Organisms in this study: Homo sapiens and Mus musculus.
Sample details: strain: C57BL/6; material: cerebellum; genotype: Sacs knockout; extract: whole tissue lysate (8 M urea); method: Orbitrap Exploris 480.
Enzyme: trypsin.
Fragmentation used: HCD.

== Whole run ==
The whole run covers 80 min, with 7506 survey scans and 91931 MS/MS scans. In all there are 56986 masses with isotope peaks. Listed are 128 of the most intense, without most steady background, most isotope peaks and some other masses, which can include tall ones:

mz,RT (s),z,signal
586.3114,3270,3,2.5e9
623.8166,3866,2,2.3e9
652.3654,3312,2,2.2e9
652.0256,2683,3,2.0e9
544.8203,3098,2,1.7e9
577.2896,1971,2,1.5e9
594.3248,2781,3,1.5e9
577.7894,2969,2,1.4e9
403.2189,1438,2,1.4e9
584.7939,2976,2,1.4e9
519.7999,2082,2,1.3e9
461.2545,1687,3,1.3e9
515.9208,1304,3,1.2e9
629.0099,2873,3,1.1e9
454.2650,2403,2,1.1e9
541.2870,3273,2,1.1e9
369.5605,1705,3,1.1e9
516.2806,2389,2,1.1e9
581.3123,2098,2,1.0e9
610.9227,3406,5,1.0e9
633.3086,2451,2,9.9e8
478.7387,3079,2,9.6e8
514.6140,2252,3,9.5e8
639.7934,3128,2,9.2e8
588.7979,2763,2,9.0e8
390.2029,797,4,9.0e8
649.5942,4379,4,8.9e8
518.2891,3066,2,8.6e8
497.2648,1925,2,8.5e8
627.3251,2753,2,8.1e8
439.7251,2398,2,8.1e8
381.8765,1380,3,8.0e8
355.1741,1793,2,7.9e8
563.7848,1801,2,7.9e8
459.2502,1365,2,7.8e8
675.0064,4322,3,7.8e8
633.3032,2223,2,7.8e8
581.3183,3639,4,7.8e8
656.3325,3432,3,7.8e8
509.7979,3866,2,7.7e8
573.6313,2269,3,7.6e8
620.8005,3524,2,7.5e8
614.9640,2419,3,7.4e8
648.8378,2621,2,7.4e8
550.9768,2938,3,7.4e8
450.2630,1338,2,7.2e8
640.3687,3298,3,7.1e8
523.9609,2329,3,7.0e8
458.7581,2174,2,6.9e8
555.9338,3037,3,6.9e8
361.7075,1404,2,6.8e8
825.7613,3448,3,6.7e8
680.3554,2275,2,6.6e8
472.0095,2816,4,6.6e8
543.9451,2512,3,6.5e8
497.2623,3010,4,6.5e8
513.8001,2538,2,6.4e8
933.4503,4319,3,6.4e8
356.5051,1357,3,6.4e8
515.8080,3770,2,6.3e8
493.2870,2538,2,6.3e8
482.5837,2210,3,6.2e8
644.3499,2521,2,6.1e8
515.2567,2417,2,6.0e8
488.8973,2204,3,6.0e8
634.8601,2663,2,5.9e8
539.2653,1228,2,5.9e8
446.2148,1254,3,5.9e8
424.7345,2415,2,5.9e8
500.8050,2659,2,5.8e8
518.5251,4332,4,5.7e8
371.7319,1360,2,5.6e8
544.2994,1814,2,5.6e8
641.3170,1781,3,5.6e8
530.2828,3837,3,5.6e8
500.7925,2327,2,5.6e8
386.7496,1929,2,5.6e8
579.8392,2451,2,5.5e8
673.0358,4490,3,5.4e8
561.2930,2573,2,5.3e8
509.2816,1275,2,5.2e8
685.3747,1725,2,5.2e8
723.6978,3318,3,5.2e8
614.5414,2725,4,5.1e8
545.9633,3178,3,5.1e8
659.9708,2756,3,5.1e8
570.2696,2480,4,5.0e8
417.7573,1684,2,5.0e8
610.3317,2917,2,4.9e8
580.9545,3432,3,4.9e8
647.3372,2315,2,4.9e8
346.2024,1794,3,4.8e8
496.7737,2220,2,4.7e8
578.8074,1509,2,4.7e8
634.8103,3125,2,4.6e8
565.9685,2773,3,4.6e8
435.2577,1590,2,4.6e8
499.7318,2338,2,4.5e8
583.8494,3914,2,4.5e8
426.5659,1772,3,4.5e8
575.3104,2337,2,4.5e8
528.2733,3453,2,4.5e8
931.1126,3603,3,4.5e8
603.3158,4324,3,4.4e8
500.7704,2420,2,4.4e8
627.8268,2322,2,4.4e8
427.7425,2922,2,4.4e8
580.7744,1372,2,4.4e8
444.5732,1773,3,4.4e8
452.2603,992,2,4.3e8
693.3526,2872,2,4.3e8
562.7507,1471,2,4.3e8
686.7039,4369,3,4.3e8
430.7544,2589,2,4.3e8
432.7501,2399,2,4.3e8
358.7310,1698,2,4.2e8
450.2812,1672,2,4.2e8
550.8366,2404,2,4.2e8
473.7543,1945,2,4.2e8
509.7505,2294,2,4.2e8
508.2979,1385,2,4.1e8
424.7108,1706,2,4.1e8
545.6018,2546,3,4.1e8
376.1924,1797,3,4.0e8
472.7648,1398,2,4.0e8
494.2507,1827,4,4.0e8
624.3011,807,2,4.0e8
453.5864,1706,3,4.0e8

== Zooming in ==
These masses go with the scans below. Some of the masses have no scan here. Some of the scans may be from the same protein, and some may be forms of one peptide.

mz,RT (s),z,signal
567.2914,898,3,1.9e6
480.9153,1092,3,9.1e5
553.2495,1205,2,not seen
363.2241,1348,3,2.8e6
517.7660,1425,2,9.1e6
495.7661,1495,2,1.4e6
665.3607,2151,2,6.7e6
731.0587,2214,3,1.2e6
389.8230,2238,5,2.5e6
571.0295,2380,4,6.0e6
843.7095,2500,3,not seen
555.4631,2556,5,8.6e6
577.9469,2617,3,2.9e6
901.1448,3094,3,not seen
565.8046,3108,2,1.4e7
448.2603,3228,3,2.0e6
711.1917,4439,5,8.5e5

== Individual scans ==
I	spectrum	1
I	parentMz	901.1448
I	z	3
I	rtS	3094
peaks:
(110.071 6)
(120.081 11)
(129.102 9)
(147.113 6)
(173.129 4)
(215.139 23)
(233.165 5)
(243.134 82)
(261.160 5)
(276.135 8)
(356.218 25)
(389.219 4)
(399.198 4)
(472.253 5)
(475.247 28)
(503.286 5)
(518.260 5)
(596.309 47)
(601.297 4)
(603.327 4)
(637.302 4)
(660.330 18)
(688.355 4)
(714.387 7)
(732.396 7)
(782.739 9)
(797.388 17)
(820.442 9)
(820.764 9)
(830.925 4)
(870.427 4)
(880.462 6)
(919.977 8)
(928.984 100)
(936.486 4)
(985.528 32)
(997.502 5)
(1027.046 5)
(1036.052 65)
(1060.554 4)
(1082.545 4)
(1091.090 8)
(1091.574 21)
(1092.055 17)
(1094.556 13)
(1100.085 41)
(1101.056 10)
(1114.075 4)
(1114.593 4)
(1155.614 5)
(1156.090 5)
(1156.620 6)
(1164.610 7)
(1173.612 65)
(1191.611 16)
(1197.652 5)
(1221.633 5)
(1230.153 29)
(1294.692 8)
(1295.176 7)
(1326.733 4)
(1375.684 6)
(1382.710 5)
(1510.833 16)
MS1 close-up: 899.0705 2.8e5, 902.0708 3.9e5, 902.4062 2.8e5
Fragment annotation: y_1 +K 147.113, y_5 475.247, y_7 +GQ 660.330, y_8 +H 797.388, y_8(2+) 399.198, y_10 +SI 997.502, y_11 +P 1094.556, y_12 +P 1191.611, y_12(2+) 596.309, y_14 +PS 1375.684, y_14(2+) 688.355, y_16(2+) +RE 830.925, y_17(2+) +V 880.462, y_18(2+) +P 928.984, y_19(2+) +L 985.528, y_20(2+) +T 1036.052, y_21(2+) +Q 1100.085, y_22(2+) +F 1173.612, y_22(3+) 782.739, y_23(2+) +I 1230.153, y_23(3+) 820.442, y_24(2+) +E 1294.692, b_2 +IE 243.134, b_3 +I 356.218, b_4 +F 503.286, b_6 +QT 732.396, b_11 1326.733, b_13 +PS 1510.833, y_1-H2O 129.102, y_18-H2O(2+) 919.977, y_20-H2O(2+) 1027.046, y_21-H2O(2+) 1091.090, y_21-NH3(2+) 1091.574, y_22-H2O(2+) 1164.610, y_23-NH3(2+) 1221.633, b_6-H2O 714.387, a_2 215.139, int(IF-CO) 233.165, int(IF) 261.160, int(FQ) 276.135, int(IFQ) 389.219, int(EIFQ) 518.260, imm(H) 110.071, imm(F) 120.081
ID: IEIFQTLPVREPSPPSIHGQPSSGK
Probability correct: 0.99
Also possible: none
Source protein: Neural cell adhesion molecule 2 (Ncam2, O35136)

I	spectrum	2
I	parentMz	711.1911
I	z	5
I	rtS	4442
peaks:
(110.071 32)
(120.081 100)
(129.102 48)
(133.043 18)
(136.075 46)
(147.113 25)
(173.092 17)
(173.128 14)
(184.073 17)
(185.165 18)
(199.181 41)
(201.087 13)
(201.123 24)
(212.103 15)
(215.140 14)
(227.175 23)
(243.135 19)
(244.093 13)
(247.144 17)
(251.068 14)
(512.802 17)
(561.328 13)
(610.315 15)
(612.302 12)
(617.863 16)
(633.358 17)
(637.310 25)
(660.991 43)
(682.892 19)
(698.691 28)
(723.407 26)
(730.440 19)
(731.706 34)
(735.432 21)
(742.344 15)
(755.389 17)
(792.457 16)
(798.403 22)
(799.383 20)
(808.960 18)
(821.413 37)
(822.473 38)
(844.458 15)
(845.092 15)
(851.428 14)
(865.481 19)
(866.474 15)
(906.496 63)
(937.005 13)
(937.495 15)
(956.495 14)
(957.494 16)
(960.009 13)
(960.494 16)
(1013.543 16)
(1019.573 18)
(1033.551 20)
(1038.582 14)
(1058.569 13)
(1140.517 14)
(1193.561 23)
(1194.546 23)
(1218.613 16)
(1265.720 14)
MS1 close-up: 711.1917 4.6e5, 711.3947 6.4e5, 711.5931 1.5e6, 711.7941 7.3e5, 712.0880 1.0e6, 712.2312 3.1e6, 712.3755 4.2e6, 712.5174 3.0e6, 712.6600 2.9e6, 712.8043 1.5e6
Fragment annotation: y_1 +K 147.113, y_7 906.496, y_8 +I 1019.573, y_10 +FV 1265.720, y_10(2+) 633.358, y_11(2+) +V 682.892, b_7 723.407, b_8 +V 822.473, b_10 +PN 1033.551, y_1-H2O 129.102, int(PENVVA) 610.315, int(PNLSEA) 612.302, imm(H) 110.071, imm(F) 120.081
ID: LPENVVAVPNLSEAVQDADLLVFVIPHQFIHK
Probability correct: 0.90
Also possible: none
Source protein: Glycerol-3-phosphate dehydrogenase 1-like protein (Gpd1l, Q3ULJ0)

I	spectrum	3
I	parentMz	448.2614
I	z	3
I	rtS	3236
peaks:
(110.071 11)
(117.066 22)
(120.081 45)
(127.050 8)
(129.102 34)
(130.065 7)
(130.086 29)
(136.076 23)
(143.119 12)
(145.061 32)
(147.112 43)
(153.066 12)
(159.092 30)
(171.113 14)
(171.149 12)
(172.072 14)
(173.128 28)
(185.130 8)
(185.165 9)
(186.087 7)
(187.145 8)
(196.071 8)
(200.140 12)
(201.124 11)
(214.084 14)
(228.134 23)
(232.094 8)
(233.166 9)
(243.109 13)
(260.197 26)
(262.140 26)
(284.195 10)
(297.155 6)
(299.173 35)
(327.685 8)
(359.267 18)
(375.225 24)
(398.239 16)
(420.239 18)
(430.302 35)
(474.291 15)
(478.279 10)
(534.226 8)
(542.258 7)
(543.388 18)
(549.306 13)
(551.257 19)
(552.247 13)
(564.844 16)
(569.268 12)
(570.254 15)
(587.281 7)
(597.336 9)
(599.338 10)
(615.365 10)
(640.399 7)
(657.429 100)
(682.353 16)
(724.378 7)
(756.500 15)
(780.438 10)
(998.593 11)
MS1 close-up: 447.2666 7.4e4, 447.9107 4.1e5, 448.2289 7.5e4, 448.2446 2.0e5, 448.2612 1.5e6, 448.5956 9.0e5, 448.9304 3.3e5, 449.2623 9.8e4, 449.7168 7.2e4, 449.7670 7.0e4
Fragment annotation: y_1 +K 147.112, y_2 +L 260.197, y_3 +V 359.267, y_4 +A 430.302, y_5 +L 543.388, y_6 +N 657.429, y_7 +V 756.500, y_10 +GNA 998.593, b_2 +GS 145.061, b_3 +S 232.094, b_7 587.281, y_1-H2O 129.102, y_1-NH3 130.086, y_6-NH3 640.399, b_2-H2O 127.050, b_3-H2O 214.084, b_7-H2O 569.268, b_7-NH3 570.254, a_2 117.066, int(GNA) 243.109, int(LAV) 284.195, int(NLA) 299.173, int(AVNL) 398.239
ID: GSSLGNAVNLAVLK
Probability correct: 0.99
Also possible: none
Source protein: Glutamate receptor 2 (Gria2, P23819)

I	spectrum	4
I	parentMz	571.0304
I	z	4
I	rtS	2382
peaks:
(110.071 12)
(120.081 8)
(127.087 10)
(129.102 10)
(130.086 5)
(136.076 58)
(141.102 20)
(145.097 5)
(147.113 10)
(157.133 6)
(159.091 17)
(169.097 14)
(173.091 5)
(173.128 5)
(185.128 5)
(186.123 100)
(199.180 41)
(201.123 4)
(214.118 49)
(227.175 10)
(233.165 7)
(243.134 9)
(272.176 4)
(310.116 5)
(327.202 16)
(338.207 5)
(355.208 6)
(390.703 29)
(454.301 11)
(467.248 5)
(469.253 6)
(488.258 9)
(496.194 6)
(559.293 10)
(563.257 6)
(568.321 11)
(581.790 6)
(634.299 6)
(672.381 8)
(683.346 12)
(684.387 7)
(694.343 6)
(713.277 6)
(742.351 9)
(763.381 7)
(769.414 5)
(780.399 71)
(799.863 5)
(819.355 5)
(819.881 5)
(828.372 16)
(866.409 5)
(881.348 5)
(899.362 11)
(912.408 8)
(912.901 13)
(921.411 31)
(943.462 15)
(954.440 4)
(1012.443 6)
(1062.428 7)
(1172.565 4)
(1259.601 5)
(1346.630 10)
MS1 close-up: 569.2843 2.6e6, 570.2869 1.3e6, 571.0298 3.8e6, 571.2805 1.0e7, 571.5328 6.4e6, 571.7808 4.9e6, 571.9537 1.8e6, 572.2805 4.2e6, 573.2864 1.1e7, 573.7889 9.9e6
Fragment annotation: nothing assigned
ID: unidentified

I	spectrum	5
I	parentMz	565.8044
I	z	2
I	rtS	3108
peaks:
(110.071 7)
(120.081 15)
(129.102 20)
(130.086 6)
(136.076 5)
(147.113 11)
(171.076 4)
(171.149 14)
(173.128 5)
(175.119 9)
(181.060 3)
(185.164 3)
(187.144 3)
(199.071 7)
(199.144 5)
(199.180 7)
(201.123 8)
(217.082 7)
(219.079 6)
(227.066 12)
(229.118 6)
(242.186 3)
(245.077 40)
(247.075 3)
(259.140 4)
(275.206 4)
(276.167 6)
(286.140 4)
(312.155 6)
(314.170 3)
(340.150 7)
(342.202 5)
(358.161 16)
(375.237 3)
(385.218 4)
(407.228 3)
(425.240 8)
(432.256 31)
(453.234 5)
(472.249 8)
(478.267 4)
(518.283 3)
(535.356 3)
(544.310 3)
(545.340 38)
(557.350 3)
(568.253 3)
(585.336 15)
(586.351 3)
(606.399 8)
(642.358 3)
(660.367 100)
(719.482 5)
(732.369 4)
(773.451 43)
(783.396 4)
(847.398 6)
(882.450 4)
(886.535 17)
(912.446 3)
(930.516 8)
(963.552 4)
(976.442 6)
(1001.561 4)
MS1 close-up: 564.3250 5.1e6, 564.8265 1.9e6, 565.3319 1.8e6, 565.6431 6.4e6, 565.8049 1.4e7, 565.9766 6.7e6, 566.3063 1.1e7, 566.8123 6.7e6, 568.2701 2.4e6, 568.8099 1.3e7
Fragment annotation: y_1 +R 175.119, y_2 +T 276.167, y_3 +V 375.237, y_4 +G 432.256, y_5 +L 545.340, y_6 +D 660.367, y_7 +I 773.451, y_8 +L 886.535, y_9 +D 1001.561, b_2 +ED 245.077, b_3 +L 358.161, y_2-NH3 259.140, y_6-H2O 642.358, b_2-H2O 227.066, b_3-H2O 340.150, b_4-H2O 453.234, a_2 217.082, int(VT-CO) 173.128, int(VT) 201.123, int(DL) 229.118, int(DLG) 286.140, int(DLI) 342.202
ID: EDLIDLGVTR
Probability correct: 0.99
Also possible: none
Source protein: SH3 and multiple ankyrin repeat domains protein 2 (Shank2, Q80Z38)

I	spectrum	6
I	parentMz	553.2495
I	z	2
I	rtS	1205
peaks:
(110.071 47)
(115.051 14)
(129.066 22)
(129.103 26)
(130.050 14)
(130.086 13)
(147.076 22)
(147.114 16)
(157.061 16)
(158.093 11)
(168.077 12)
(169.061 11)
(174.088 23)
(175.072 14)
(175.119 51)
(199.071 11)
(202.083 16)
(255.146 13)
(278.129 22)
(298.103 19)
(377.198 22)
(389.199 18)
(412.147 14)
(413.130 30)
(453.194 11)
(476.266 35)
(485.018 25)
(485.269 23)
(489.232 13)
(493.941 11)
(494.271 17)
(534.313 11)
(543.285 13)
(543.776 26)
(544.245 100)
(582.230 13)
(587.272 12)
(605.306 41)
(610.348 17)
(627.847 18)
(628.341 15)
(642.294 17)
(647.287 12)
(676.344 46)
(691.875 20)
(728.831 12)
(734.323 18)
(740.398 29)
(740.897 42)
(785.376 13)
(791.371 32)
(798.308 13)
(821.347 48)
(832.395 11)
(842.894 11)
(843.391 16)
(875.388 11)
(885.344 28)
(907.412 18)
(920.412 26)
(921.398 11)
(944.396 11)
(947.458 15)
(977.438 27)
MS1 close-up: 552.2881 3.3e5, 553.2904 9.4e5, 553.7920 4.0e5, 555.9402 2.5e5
Fragment annotation: y_1 +R 175.119, y_2 +C 278.129, y_3 +V 377.198, y_4 +V 476.266, y_5 +E 605.306, y_6 +A 676.344, y_7 +D 791.371, y_8 +E 920.412, y_9 +G 977.438, b_2-H2O 168.077, b_2-NH3 169.061, b_3-NH3 298.103, b_4-H2O 412.147, b_4-NH3 413.130, a_2 158.093, precursor-H2O(2+) 544.245
ID: QGEDAEVVCR
Probability correct: 0.99
Also possible: none
Source protein: Neural cell adhesion molecule 2 (Ncam2, O35136)

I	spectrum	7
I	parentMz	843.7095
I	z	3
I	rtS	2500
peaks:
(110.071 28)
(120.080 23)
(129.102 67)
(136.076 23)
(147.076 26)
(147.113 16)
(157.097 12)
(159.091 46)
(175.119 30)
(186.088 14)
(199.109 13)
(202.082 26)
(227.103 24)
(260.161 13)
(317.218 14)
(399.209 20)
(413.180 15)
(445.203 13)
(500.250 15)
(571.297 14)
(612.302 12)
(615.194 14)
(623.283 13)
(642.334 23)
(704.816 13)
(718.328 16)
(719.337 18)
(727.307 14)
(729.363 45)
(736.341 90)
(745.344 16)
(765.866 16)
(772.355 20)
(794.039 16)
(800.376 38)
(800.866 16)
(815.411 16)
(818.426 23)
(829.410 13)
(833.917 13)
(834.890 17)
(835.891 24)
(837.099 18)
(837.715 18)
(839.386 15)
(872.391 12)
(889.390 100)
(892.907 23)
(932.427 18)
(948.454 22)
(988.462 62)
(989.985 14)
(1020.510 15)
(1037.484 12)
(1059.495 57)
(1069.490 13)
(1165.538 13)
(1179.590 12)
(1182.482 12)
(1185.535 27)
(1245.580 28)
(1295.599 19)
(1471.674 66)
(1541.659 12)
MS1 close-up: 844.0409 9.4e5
Fragment annotation: y_1 +R 175.119, y_3 +SH 399.209, y_4 +T 500.250, y_5 +A 571.297, y_6 +A 642.334, y_7 +S 729.363, y_8 +C(+57.02) 889.390, y_8(2+) 445.203, y_9 +V 988.462, y_10 +A 1059.495, y_11 +W 1245.580, y_11(2+) 623.283, y_13 +PE 1471.674, y_13(2+) 736.341, y_15(2+) +GA 800.376, y_16(2+) +A 835.891, y_17(2+) +N 892.907, b_2 +SN 202.082, b_15 1541.659, b_6-NH3 615.194, b_7-H2O 727.307, precursor-H2O(3+) 837.715, int(NA) 186.088, int(PE-CO) 199.109, int(PE) 227.103, int(PEW) 413.180, imm(H) 110.071, imm(W) 159.091
ID: SNSDNNLNAGAPEWAVC(+57.02)SAATSHR
Probability correct: 0.99
Also possible: none
Source protein: SH3 and multiple ankyrin repeat domains protein 2 (Shank2, Q80Z38)

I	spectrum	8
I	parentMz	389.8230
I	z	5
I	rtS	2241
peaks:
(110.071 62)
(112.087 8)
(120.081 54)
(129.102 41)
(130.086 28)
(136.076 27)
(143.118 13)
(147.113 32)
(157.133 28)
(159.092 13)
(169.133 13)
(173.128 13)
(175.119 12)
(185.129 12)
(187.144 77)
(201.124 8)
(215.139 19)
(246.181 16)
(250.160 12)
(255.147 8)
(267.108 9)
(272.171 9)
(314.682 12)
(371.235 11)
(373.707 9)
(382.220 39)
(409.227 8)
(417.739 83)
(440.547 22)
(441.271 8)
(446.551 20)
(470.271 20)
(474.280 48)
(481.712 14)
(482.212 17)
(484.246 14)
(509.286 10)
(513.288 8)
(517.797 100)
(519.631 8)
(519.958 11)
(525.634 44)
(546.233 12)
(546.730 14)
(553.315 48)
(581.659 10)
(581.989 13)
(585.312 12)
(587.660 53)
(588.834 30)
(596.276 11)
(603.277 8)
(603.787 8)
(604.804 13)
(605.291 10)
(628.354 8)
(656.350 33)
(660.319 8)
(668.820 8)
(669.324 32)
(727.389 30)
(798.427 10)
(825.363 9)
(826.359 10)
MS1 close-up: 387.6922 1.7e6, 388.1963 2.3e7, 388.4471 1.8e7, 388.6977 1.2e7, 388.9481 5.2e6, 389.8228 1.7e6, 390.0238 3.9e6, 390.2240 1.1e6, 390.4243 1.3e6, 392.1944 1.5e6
Fragment annotation: y_1 +R 175.119, y_2 +P 272.171, y_4 +PT 470.271, y_6(2+) +HR 382.220, y_6(3+) 255.147, y_7(2+) +A 417.739, y_8(2+) +L 474.280, y_9(2+) +S 517.797, y_10(2+) +A 553.315, y_11(2+) +A 588.834, y_14(3+) +RLE 525.634, y_15(3+) +W 587.660, b_2 +IA 185.129, y_6-NH3(2+) 373.707, y_7-NH3(2+) 409.227, y_9-NH3(2+) 509.286, a_2 157.133, int(SL-CO) 173.128, int(SL) 201.124, int(WRLE) 585.312, imm(H) 110.071, imm(R-NH3) 112.087, imm(W) 159.092
ID: IAWRLEAASLAHRPTPR
Probability correct: 0.99
Also possible: none
Source protein: Isoform 3 of Elongation factor 1-delta (Eef1d, P57776-3) (or a close relative)

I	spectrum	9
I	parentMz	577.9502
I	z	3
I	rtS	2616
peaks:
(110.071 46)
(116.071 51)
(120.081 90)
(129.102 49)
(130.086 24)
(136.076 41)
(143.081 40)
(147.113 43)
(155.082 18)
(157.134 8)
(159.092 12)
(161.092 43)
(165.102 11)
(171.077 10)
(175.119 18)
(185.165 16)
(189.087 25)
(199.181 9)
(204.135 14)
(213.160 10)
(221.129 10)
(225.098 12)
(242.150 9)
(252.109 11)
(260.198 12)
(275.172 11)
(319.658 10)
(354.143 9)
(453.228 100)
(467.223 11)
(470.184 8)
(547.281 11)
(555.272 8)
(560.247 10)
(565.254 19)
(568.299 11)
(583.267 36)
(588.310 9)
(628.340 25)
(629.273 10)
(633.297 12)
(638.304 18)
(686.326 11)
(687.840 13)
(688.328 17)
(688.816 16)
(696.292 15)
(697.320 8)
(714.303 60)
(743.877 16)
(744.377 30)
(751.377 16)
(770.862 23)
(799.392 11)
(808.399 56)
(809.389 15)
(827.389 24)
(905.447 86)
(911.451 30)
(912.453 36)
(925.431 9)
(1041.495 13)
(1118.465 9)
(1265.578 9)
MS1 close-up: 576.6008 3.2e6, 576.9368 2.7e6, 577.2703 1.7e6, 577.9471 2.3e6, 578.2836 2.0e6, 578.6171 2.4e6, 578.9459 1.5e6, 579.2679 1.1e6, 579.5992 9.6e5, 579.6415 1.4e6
Fragment annotation: y_1 +K 147.113, y_2 +G 204.135, y_3 +A 275.172, y_6 +NQA 588.310, y_7 +Y 751.377, y_8 +G 808.399, y_9 +P 905.447, y_9(2+) 453.228, b_3 +GGH 252.109, b_5 +MS 470.184, b_6 +L 583.267, b_7 +M 714.303, b_8 +L 827.389, y_1-H2O 129.102, y_1-NH3 130.086, b_6-H2O 565.254, b_7-H2O 696.292, a_6 555.272, a_8 799.392, int(AA) 143.081, int(PG) 155.082, int(PGYNQ) 560.247, imm(H) 110.071, imm(Y) 136.076
ID: GGHMSLMLPGYNQAAGK
Probability correct: 0.99
Also possible: none
Source protein: WD repeat-containing protein 7 (Wdr7, Q920I9)

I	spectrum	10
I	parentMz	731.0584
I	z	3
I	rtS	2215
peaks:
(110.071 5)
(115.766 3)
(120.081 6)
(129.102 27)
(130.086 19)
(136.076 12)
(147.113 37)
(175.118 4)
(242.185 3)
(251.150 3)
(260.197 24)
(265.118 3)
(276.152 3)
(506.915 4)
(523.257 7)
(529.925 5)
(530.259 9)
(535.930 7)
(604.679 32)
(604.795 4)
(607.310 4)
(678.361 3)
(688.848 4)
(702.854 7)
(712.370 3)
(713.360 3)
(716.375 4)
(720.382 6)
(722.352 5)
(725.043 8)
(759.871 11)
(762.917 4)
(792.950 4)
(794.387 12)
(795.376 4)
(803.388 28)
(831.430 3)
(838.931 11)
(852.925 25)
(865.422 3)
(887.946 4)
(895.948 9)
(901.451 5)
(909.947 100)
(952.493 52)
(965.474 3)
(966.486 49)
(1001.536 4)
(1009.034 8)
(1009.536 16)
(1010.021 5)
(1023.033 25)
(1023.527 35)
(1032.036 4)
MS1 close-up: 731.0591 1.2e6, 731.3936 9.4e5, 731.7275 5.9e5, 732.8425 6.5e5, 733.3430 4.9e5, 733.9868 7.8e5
Fragment annotation: y_1 +K 147.113, y_2 +L 260.197, y_14(2+) 792.950, y_16(3+) +AR 604.679, b_2 +YT 265.118, b_9(2+) 523.257, b_10(2+) +Y 604.795, b_12(2+) +PV 702.854, b_13(2+) +N 759.871, b_14(2+) +S 803.388, b_15(2+) +V 852.925, b_16(2+) +N 909.947, b_17(2+) +I 966.486, b_18(2+) +L 1023.033, y_1-H2O 129.102, y_1-NH3 130.086, y_2-H2O 242.185, b_14-H2O(2+) 794.387, imm(Y) 136.076, b_18(2+) iso1 1023.527
ID: YTDARGQPRYPVNSVNILK
Probability correct: 0.99
Also possible: none
Source protein: T-complex protein 1 subunit alpha (Tcp1, P11983)

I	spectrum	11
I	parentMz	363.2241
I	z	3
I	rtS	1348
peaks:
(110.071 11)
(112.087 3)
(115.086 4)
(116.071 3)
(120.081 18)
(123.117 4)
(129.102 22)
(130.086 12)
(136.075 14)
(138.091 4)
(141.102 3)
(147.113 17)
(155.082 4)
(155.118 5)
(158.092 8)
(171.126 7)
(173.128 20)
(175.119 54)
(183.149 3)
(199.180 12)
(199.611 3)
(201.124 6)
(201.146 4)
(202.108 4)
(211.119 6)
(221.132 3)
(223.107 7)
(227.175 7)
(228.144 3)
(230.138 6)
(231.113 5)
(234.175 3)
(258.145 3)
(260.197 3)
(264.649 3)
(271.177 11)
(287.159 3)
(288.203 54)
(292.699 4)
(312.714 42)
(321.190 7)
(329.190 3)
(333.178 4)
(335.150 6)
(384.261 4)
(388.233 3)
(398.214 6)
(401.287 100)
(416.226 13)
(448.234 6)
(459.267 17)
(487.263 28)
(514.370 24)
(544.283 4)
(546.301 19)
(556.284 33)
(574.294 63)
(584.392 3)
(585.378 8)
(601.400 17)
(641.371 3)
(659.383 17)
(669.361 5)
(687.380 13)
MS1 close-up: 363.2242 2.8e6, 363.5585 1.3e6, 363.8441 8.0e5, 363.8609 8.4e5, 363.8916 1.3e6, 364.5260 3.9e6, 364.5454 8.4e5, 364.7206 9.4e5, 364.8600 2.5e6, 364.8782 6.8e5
Fragment annotation: y_1 +R 175.119, y_2 +L 288.203, y_3 +I 401.287, y_3(2+) 201.146, y_4 +I 514.370, y_5 +S 601.400, b_2 +AR 228.144, b_3 +T 329.190, b_4 +S 416.226, b_5 +A 487.263, b_6 +S 574.294, b_7 +I 687.380, y_1-NH3 158.092, y_2-NH3 271.177, y_3-NH3 384.261, b_2-NH3 211.119, b_4-H2O 398.214, b_4-H2O(2+) 199.611, b_6-H2O 556.284, b_7-H2O 669.361, a_4 388.233, a_5 459.267, a_6 546.301, a_7 659.383, int(SI-CO) 173.128, int(II-CO) 199.180, int(SI) 201.124, int(II) 227.175, imm(R-NH3) 112.087
ID: ARTSASIILR
Probability correct: 0.99
Also possible: none
Source protein: T-complex protein 1 subunit alpha (Tcp1, P11983)

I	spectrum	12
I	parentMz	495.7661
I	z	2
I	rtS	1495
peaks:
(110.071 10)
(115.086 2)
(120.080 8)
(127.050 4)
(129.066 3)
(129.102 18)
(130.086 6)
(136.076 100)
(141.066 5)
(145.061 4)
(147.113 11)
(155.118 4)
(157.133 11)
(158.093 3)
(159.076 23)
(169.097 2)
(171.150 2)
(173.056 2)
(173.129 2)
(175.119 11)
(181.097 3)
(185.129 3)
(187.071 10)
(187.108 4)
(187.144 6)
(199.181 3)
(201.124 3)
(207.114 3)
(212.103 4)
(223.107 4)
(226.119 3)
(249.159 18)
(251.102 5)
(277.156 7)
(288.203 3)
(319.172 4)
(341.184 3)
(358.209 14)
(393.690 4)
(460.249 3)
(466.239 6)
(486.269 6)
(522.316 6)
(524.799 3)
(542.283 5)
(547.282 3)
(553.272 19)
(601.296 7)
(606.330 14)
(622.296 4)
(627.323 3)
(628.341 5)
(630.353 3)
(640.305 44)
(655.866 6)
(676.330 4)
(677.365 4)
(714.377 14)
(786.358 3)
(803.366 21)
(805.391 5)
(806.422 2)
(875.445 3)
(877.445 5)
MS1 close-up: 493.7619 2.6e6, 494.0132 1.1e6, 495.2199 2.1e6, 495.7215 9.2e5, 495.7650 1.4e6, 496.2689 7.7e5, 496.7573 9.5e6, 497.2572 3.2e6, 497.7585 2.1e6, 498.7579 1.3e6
Fragment annotation: y_1 +K 147.113, y_3 +PN 358.209, y_5 +GA 486.269, y_6 +D 601.296, y_7 +L 714.377, y_8 +Y 877.445, b_2 +IY 277.156, y_1-H2O 129.102, y_1-NH3 130.086, y_3-NH3 341.184, a_2 249.159, int(GAP) 226.119, imm(Y) 136.076
ID: IYLDGAPNK
Probability correct: 0.99
Also possible: none
Source protein: Ubiquitin carboxyl-terminal hydrolase 47 (Usp47, Q8BY87)
Probable co-eluting peptide: DAYSSFGSR (2+), giving y_1 175.119, b_2 187.071, y_3 319.172, y_4 466.239, y_5 553.272, y_6 640.305, y_7 803.366

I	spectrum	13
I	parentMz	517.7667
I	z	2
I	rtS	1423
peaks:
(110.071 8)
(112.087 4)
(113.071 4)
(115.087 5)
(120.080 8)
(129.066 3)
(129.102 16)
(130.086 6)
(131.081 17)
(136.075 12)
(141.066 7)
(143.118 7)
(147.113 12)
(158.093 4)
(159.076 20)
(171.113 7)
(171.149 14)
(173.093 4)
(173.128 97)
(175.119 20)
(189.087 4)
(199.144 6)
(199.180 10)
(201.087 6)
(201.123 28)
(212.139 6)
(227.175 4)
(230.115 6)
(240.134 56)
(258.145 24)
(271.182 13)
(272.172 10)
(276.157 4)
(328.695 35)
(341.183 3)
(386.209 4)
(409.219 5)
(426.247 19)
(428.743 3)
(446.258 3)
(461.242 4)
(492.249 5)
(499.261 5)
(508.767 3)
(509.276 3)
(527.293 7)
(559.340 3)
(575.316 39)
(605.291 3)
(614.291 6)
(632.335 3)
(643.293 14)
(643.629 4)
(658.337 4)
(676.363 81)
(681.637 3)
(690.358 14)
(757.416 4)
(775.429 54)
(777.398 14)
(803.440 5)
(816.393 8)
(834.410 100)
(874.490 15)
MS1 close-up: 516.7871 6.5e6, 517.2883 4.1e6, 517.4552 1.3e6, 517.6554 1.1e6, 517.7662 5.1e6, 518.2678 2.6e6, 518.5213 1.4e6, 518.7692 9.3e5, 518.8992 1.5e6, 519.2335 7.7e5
Fragment annotation: y_1 +R 175.119, y_2 +P 272.172, y_4 +PG 426.247, y_5 +T 527.293, y_6 +Y 690.358, y_8 +GS 834.410, b_2 +SL 201.123, b_3 +G 258.145, y_1-NH3 158.093, y_4-NH3 409.219, y_8-H2O 816.393, b_3-H2O 240.134, a_2 173.128, precursor-H2O(2+) 508.767, int(LG-CO) 143.118, int(LG) 171.113, imm(R-NH3) 112.087, imm(Y) 136.075
ID: SLGSYTPGPR
Probability correct: 0.99
Also possible: none
Source protein: SH3 and multiple ankyrin repeat domains protein 2 (Shank2, Q80Z38)

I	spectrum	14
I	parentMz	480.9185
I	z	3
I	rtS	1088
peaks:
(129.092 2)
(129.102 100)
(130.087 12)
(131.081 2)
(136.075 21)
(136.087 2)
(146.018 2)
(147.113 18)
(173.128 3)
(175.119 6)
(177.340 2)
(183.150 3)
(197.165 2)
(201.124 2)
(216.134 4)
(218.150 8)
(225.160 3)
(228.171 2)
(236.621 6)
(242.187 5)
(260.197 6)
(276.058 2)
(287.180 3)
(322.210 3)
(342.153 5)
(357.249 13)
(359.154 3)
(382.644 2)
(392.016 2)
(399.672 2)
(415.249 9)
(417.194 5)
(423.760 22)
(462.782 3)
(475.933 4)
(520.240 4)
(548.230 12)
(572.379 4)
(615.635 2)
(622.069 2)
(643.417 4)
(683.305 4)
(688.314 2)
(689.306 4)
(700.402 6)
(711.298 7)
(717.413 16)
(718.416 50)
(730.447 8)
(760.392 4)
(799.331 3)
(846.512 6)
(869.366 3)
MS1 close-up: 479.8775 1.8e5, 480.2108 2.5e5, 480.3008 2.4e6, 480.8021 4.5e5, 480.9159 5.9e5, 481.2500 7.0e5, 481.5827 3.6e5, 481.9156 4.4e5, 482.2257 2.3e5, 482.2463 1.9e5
Fragment annotation: y_1 +K 147.113, y_2 +L 260.197, y_3 +P 357.249, y_5 +SK 572.379, y_6 +A 643.417, y_6(2+) 322.210, y_7 +S 730.447, b_3 +MRE 417.194, b_4 +M 548.230, b_5 +Y 711.298, b_6(2+) +S 399.672, b_7 +A 869.366, y_1-H2O 129.102, y_1-NH3 130.087, y_2-H2O 242.187, a_4 520.240, a_5 683.305, imm(Y) 136.075
ID: MREMYSASKPLK
Probability correct: 0.90
Also possible: none
Source protein: Adenosylhomocysteinase (Ahcy, P50247)

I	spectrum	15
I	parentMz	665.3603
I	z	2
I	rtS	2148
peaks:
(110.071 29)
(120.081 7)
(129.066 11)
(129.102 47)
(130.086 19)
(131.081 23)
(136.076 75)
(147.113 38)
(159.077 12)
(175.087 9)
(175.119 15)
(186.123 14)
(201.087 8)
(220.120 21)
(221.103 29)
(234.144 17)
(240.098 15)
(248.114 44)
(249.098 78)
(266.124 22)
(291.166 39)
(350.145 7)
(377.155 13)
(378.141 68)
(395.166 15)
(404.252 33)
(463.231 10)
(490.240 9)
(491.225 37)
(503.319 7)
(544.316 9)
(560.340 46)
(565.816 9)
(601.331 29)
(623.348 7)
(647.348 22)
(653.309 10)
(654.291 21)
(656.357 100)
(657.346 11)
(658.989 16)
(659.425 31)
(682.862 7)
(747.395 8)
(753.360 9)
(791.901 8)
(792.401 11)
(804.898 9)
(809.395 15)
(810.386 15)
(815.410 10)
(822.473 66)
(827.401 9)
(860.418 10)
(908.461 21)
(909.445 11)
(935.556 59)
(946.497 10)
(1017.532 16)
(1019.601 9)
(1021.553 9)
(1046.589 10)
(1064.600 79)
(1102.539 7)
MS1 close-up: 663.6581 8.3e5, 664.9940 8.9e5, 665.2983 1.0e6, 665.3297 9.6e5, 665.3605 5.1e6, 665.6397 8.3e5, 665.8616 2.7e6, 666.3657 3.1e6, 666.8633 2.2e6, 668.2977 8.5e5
Fragment annotation: y_1 +K 147.113, y_2 +S 234.144, y_3 +G 291.166, y_4 +L 404.252, y_5 +V 503.319, y_6 +G 560.340, y_8 +YV 822.473, y_9 +L 935.556, y_10 +E 1064.600, y_11(2+) +H 601.331, b_2 +QH 266.124, b_3 +E 395.166, b_7 827.401, y_1-H2O 129.102, y_1-NH3 130.086, y_10-H2O 1046.589, b_2-H2O 248.114, b_2-NH3 249.098, b_3-H2O 377.155, b_3-NH3 378.141, b_4-H2O 490.240, b_4-NH3 491.225, b_5-H2O 653.309, b_5-NH3 654.291, b_6-NH3 753.360, b_7-H2O 809.395, b_8-H2O 908.461, b_8-NH3 909.445, b_9-H2O 1021.553, precursor-H2O(2+) 656.357, imm(H) 110.071, imm(Y) 136.076
ID: QHELYVGVLGSK
Probability correct: 0.99
Also possible: none
Source protein: N(G),N(G)-dimethylarginine dimethylaminohydrolase 1 (Ddah1, Q9CWS0)

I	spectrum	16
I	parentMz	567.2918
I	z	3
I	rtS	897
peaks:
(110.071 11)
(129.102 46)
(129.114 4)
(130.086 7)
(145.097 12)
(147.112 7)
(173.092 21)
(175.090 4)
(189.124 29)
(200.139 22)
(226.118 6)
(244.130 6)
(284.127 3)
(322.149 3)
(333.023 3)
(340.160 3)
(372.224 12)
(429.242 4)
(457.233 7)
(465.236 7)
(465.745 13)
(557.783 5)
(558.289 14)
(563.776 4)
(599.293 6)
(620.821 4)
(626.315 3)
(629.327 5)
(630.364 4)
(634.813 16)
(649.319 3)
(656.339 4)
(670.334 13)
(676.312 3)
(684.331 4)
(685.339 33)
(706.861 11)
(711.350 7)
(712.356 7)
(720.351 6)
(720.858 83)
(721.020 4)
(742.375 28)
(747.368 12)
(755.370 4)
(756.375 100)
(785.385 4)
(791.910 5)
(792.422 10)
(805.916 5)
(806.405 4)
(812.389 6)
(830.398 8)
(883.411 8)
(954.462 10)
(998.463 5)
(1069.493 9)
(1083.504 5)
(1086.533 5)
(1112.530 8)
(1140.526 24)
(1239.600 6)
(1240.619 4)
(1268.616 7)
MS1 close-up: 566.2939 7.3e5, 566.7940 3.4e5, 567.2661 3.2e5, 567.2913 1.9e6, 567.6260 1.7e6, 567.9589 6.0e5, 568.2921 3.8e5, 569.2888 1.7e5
Fragment annotation: y_2 +VA 189.124, b_2 +TA 173.092, b_3 +A 244.130, b_4 +K 372.224, b_5 +G 429.242, b_6 +E 558.289, b_7 +A 629.327, b_13 1240.619, b_13(2+) 620.821, b_14(2+) +E 685.339, b_15(2+) +A 720.858, b_16(2+) +A 756.375, b_17(2+) +V 805.916, b_3-H2O 226.118, b_8-H2O 712.356, b_16-H2O(2+) 747.368, a_2 145.097, int(AK) 200.139, imm(R) 129.114
ID: TAAKGEATAERPGEAAVA
Probability correct: 0.99
Also possible: none
Source protein: Myristoylated alanine-rich C-kinase substrate (Marcks, P26645)

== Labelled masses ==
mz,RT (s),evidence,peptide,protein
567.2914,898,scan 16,TAAKGEATAERPGEAAVA,Marcks
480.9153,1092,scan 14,MREMYSASKPLK,Ahcy
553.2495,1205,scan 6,QGEDAEVVCR,Ncam2
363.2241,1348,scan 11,ARTSASIILR,Tcp1
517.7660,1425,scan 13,SLGSYTPGPR,Shank2
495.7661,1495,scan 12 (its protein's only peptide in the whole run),IYLDGAPNK,Usp47 (rests on one peptide)
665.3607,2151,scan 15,QHELYVGVLGSK,Ddah1
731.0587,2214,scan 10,YTDARGQPRYPVNSVNILK,Tcp1
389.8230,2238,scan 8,IAWRLEAASLAHRPTPR,Eef1d (or a close relative)
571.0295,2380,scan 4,no label,-
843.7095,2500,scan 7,SNSDNNLNAGAPEWAVC(+57.02)SAATSHR,Shank2
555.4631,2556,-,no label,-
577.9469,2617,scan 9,GGHMSLMLPGYNQAAGK,Wdr7
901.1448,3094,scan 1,IEIFQTLPVREPSPPSIHGQPSSGK,Ncam2
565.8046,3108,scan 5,EDLIDLGVTR,Shank2
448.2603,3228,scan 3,GSSLGNAVNLAVLK,Gria2
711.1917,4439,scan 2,LPENVVAVPNLSEAVQDADLLVFVIPHQFIHK,Gpd1l

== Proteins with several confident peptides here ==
- Scans 1 and 6: 2 peptides of Neural cell adhesion molecule 2 (Ncam2, O35136). These scans cover residues 128-137 and 583-607 of its 837 residues.
- Scans 5, 7 and 13: 3 peptides of SH3 and multiple ankyrin repeat domains protein 2 (Shank2, Q80Z38). These scans cover residues 41-64, 84-93 and 1450-1459 of its 1476 residues.
- Scans 10 and 11: 2 peptides of T-complex protein 1 subunit alpha (Tcp1, P11983). These scans cover residues 181-199 and 369-378 of its 556 residues.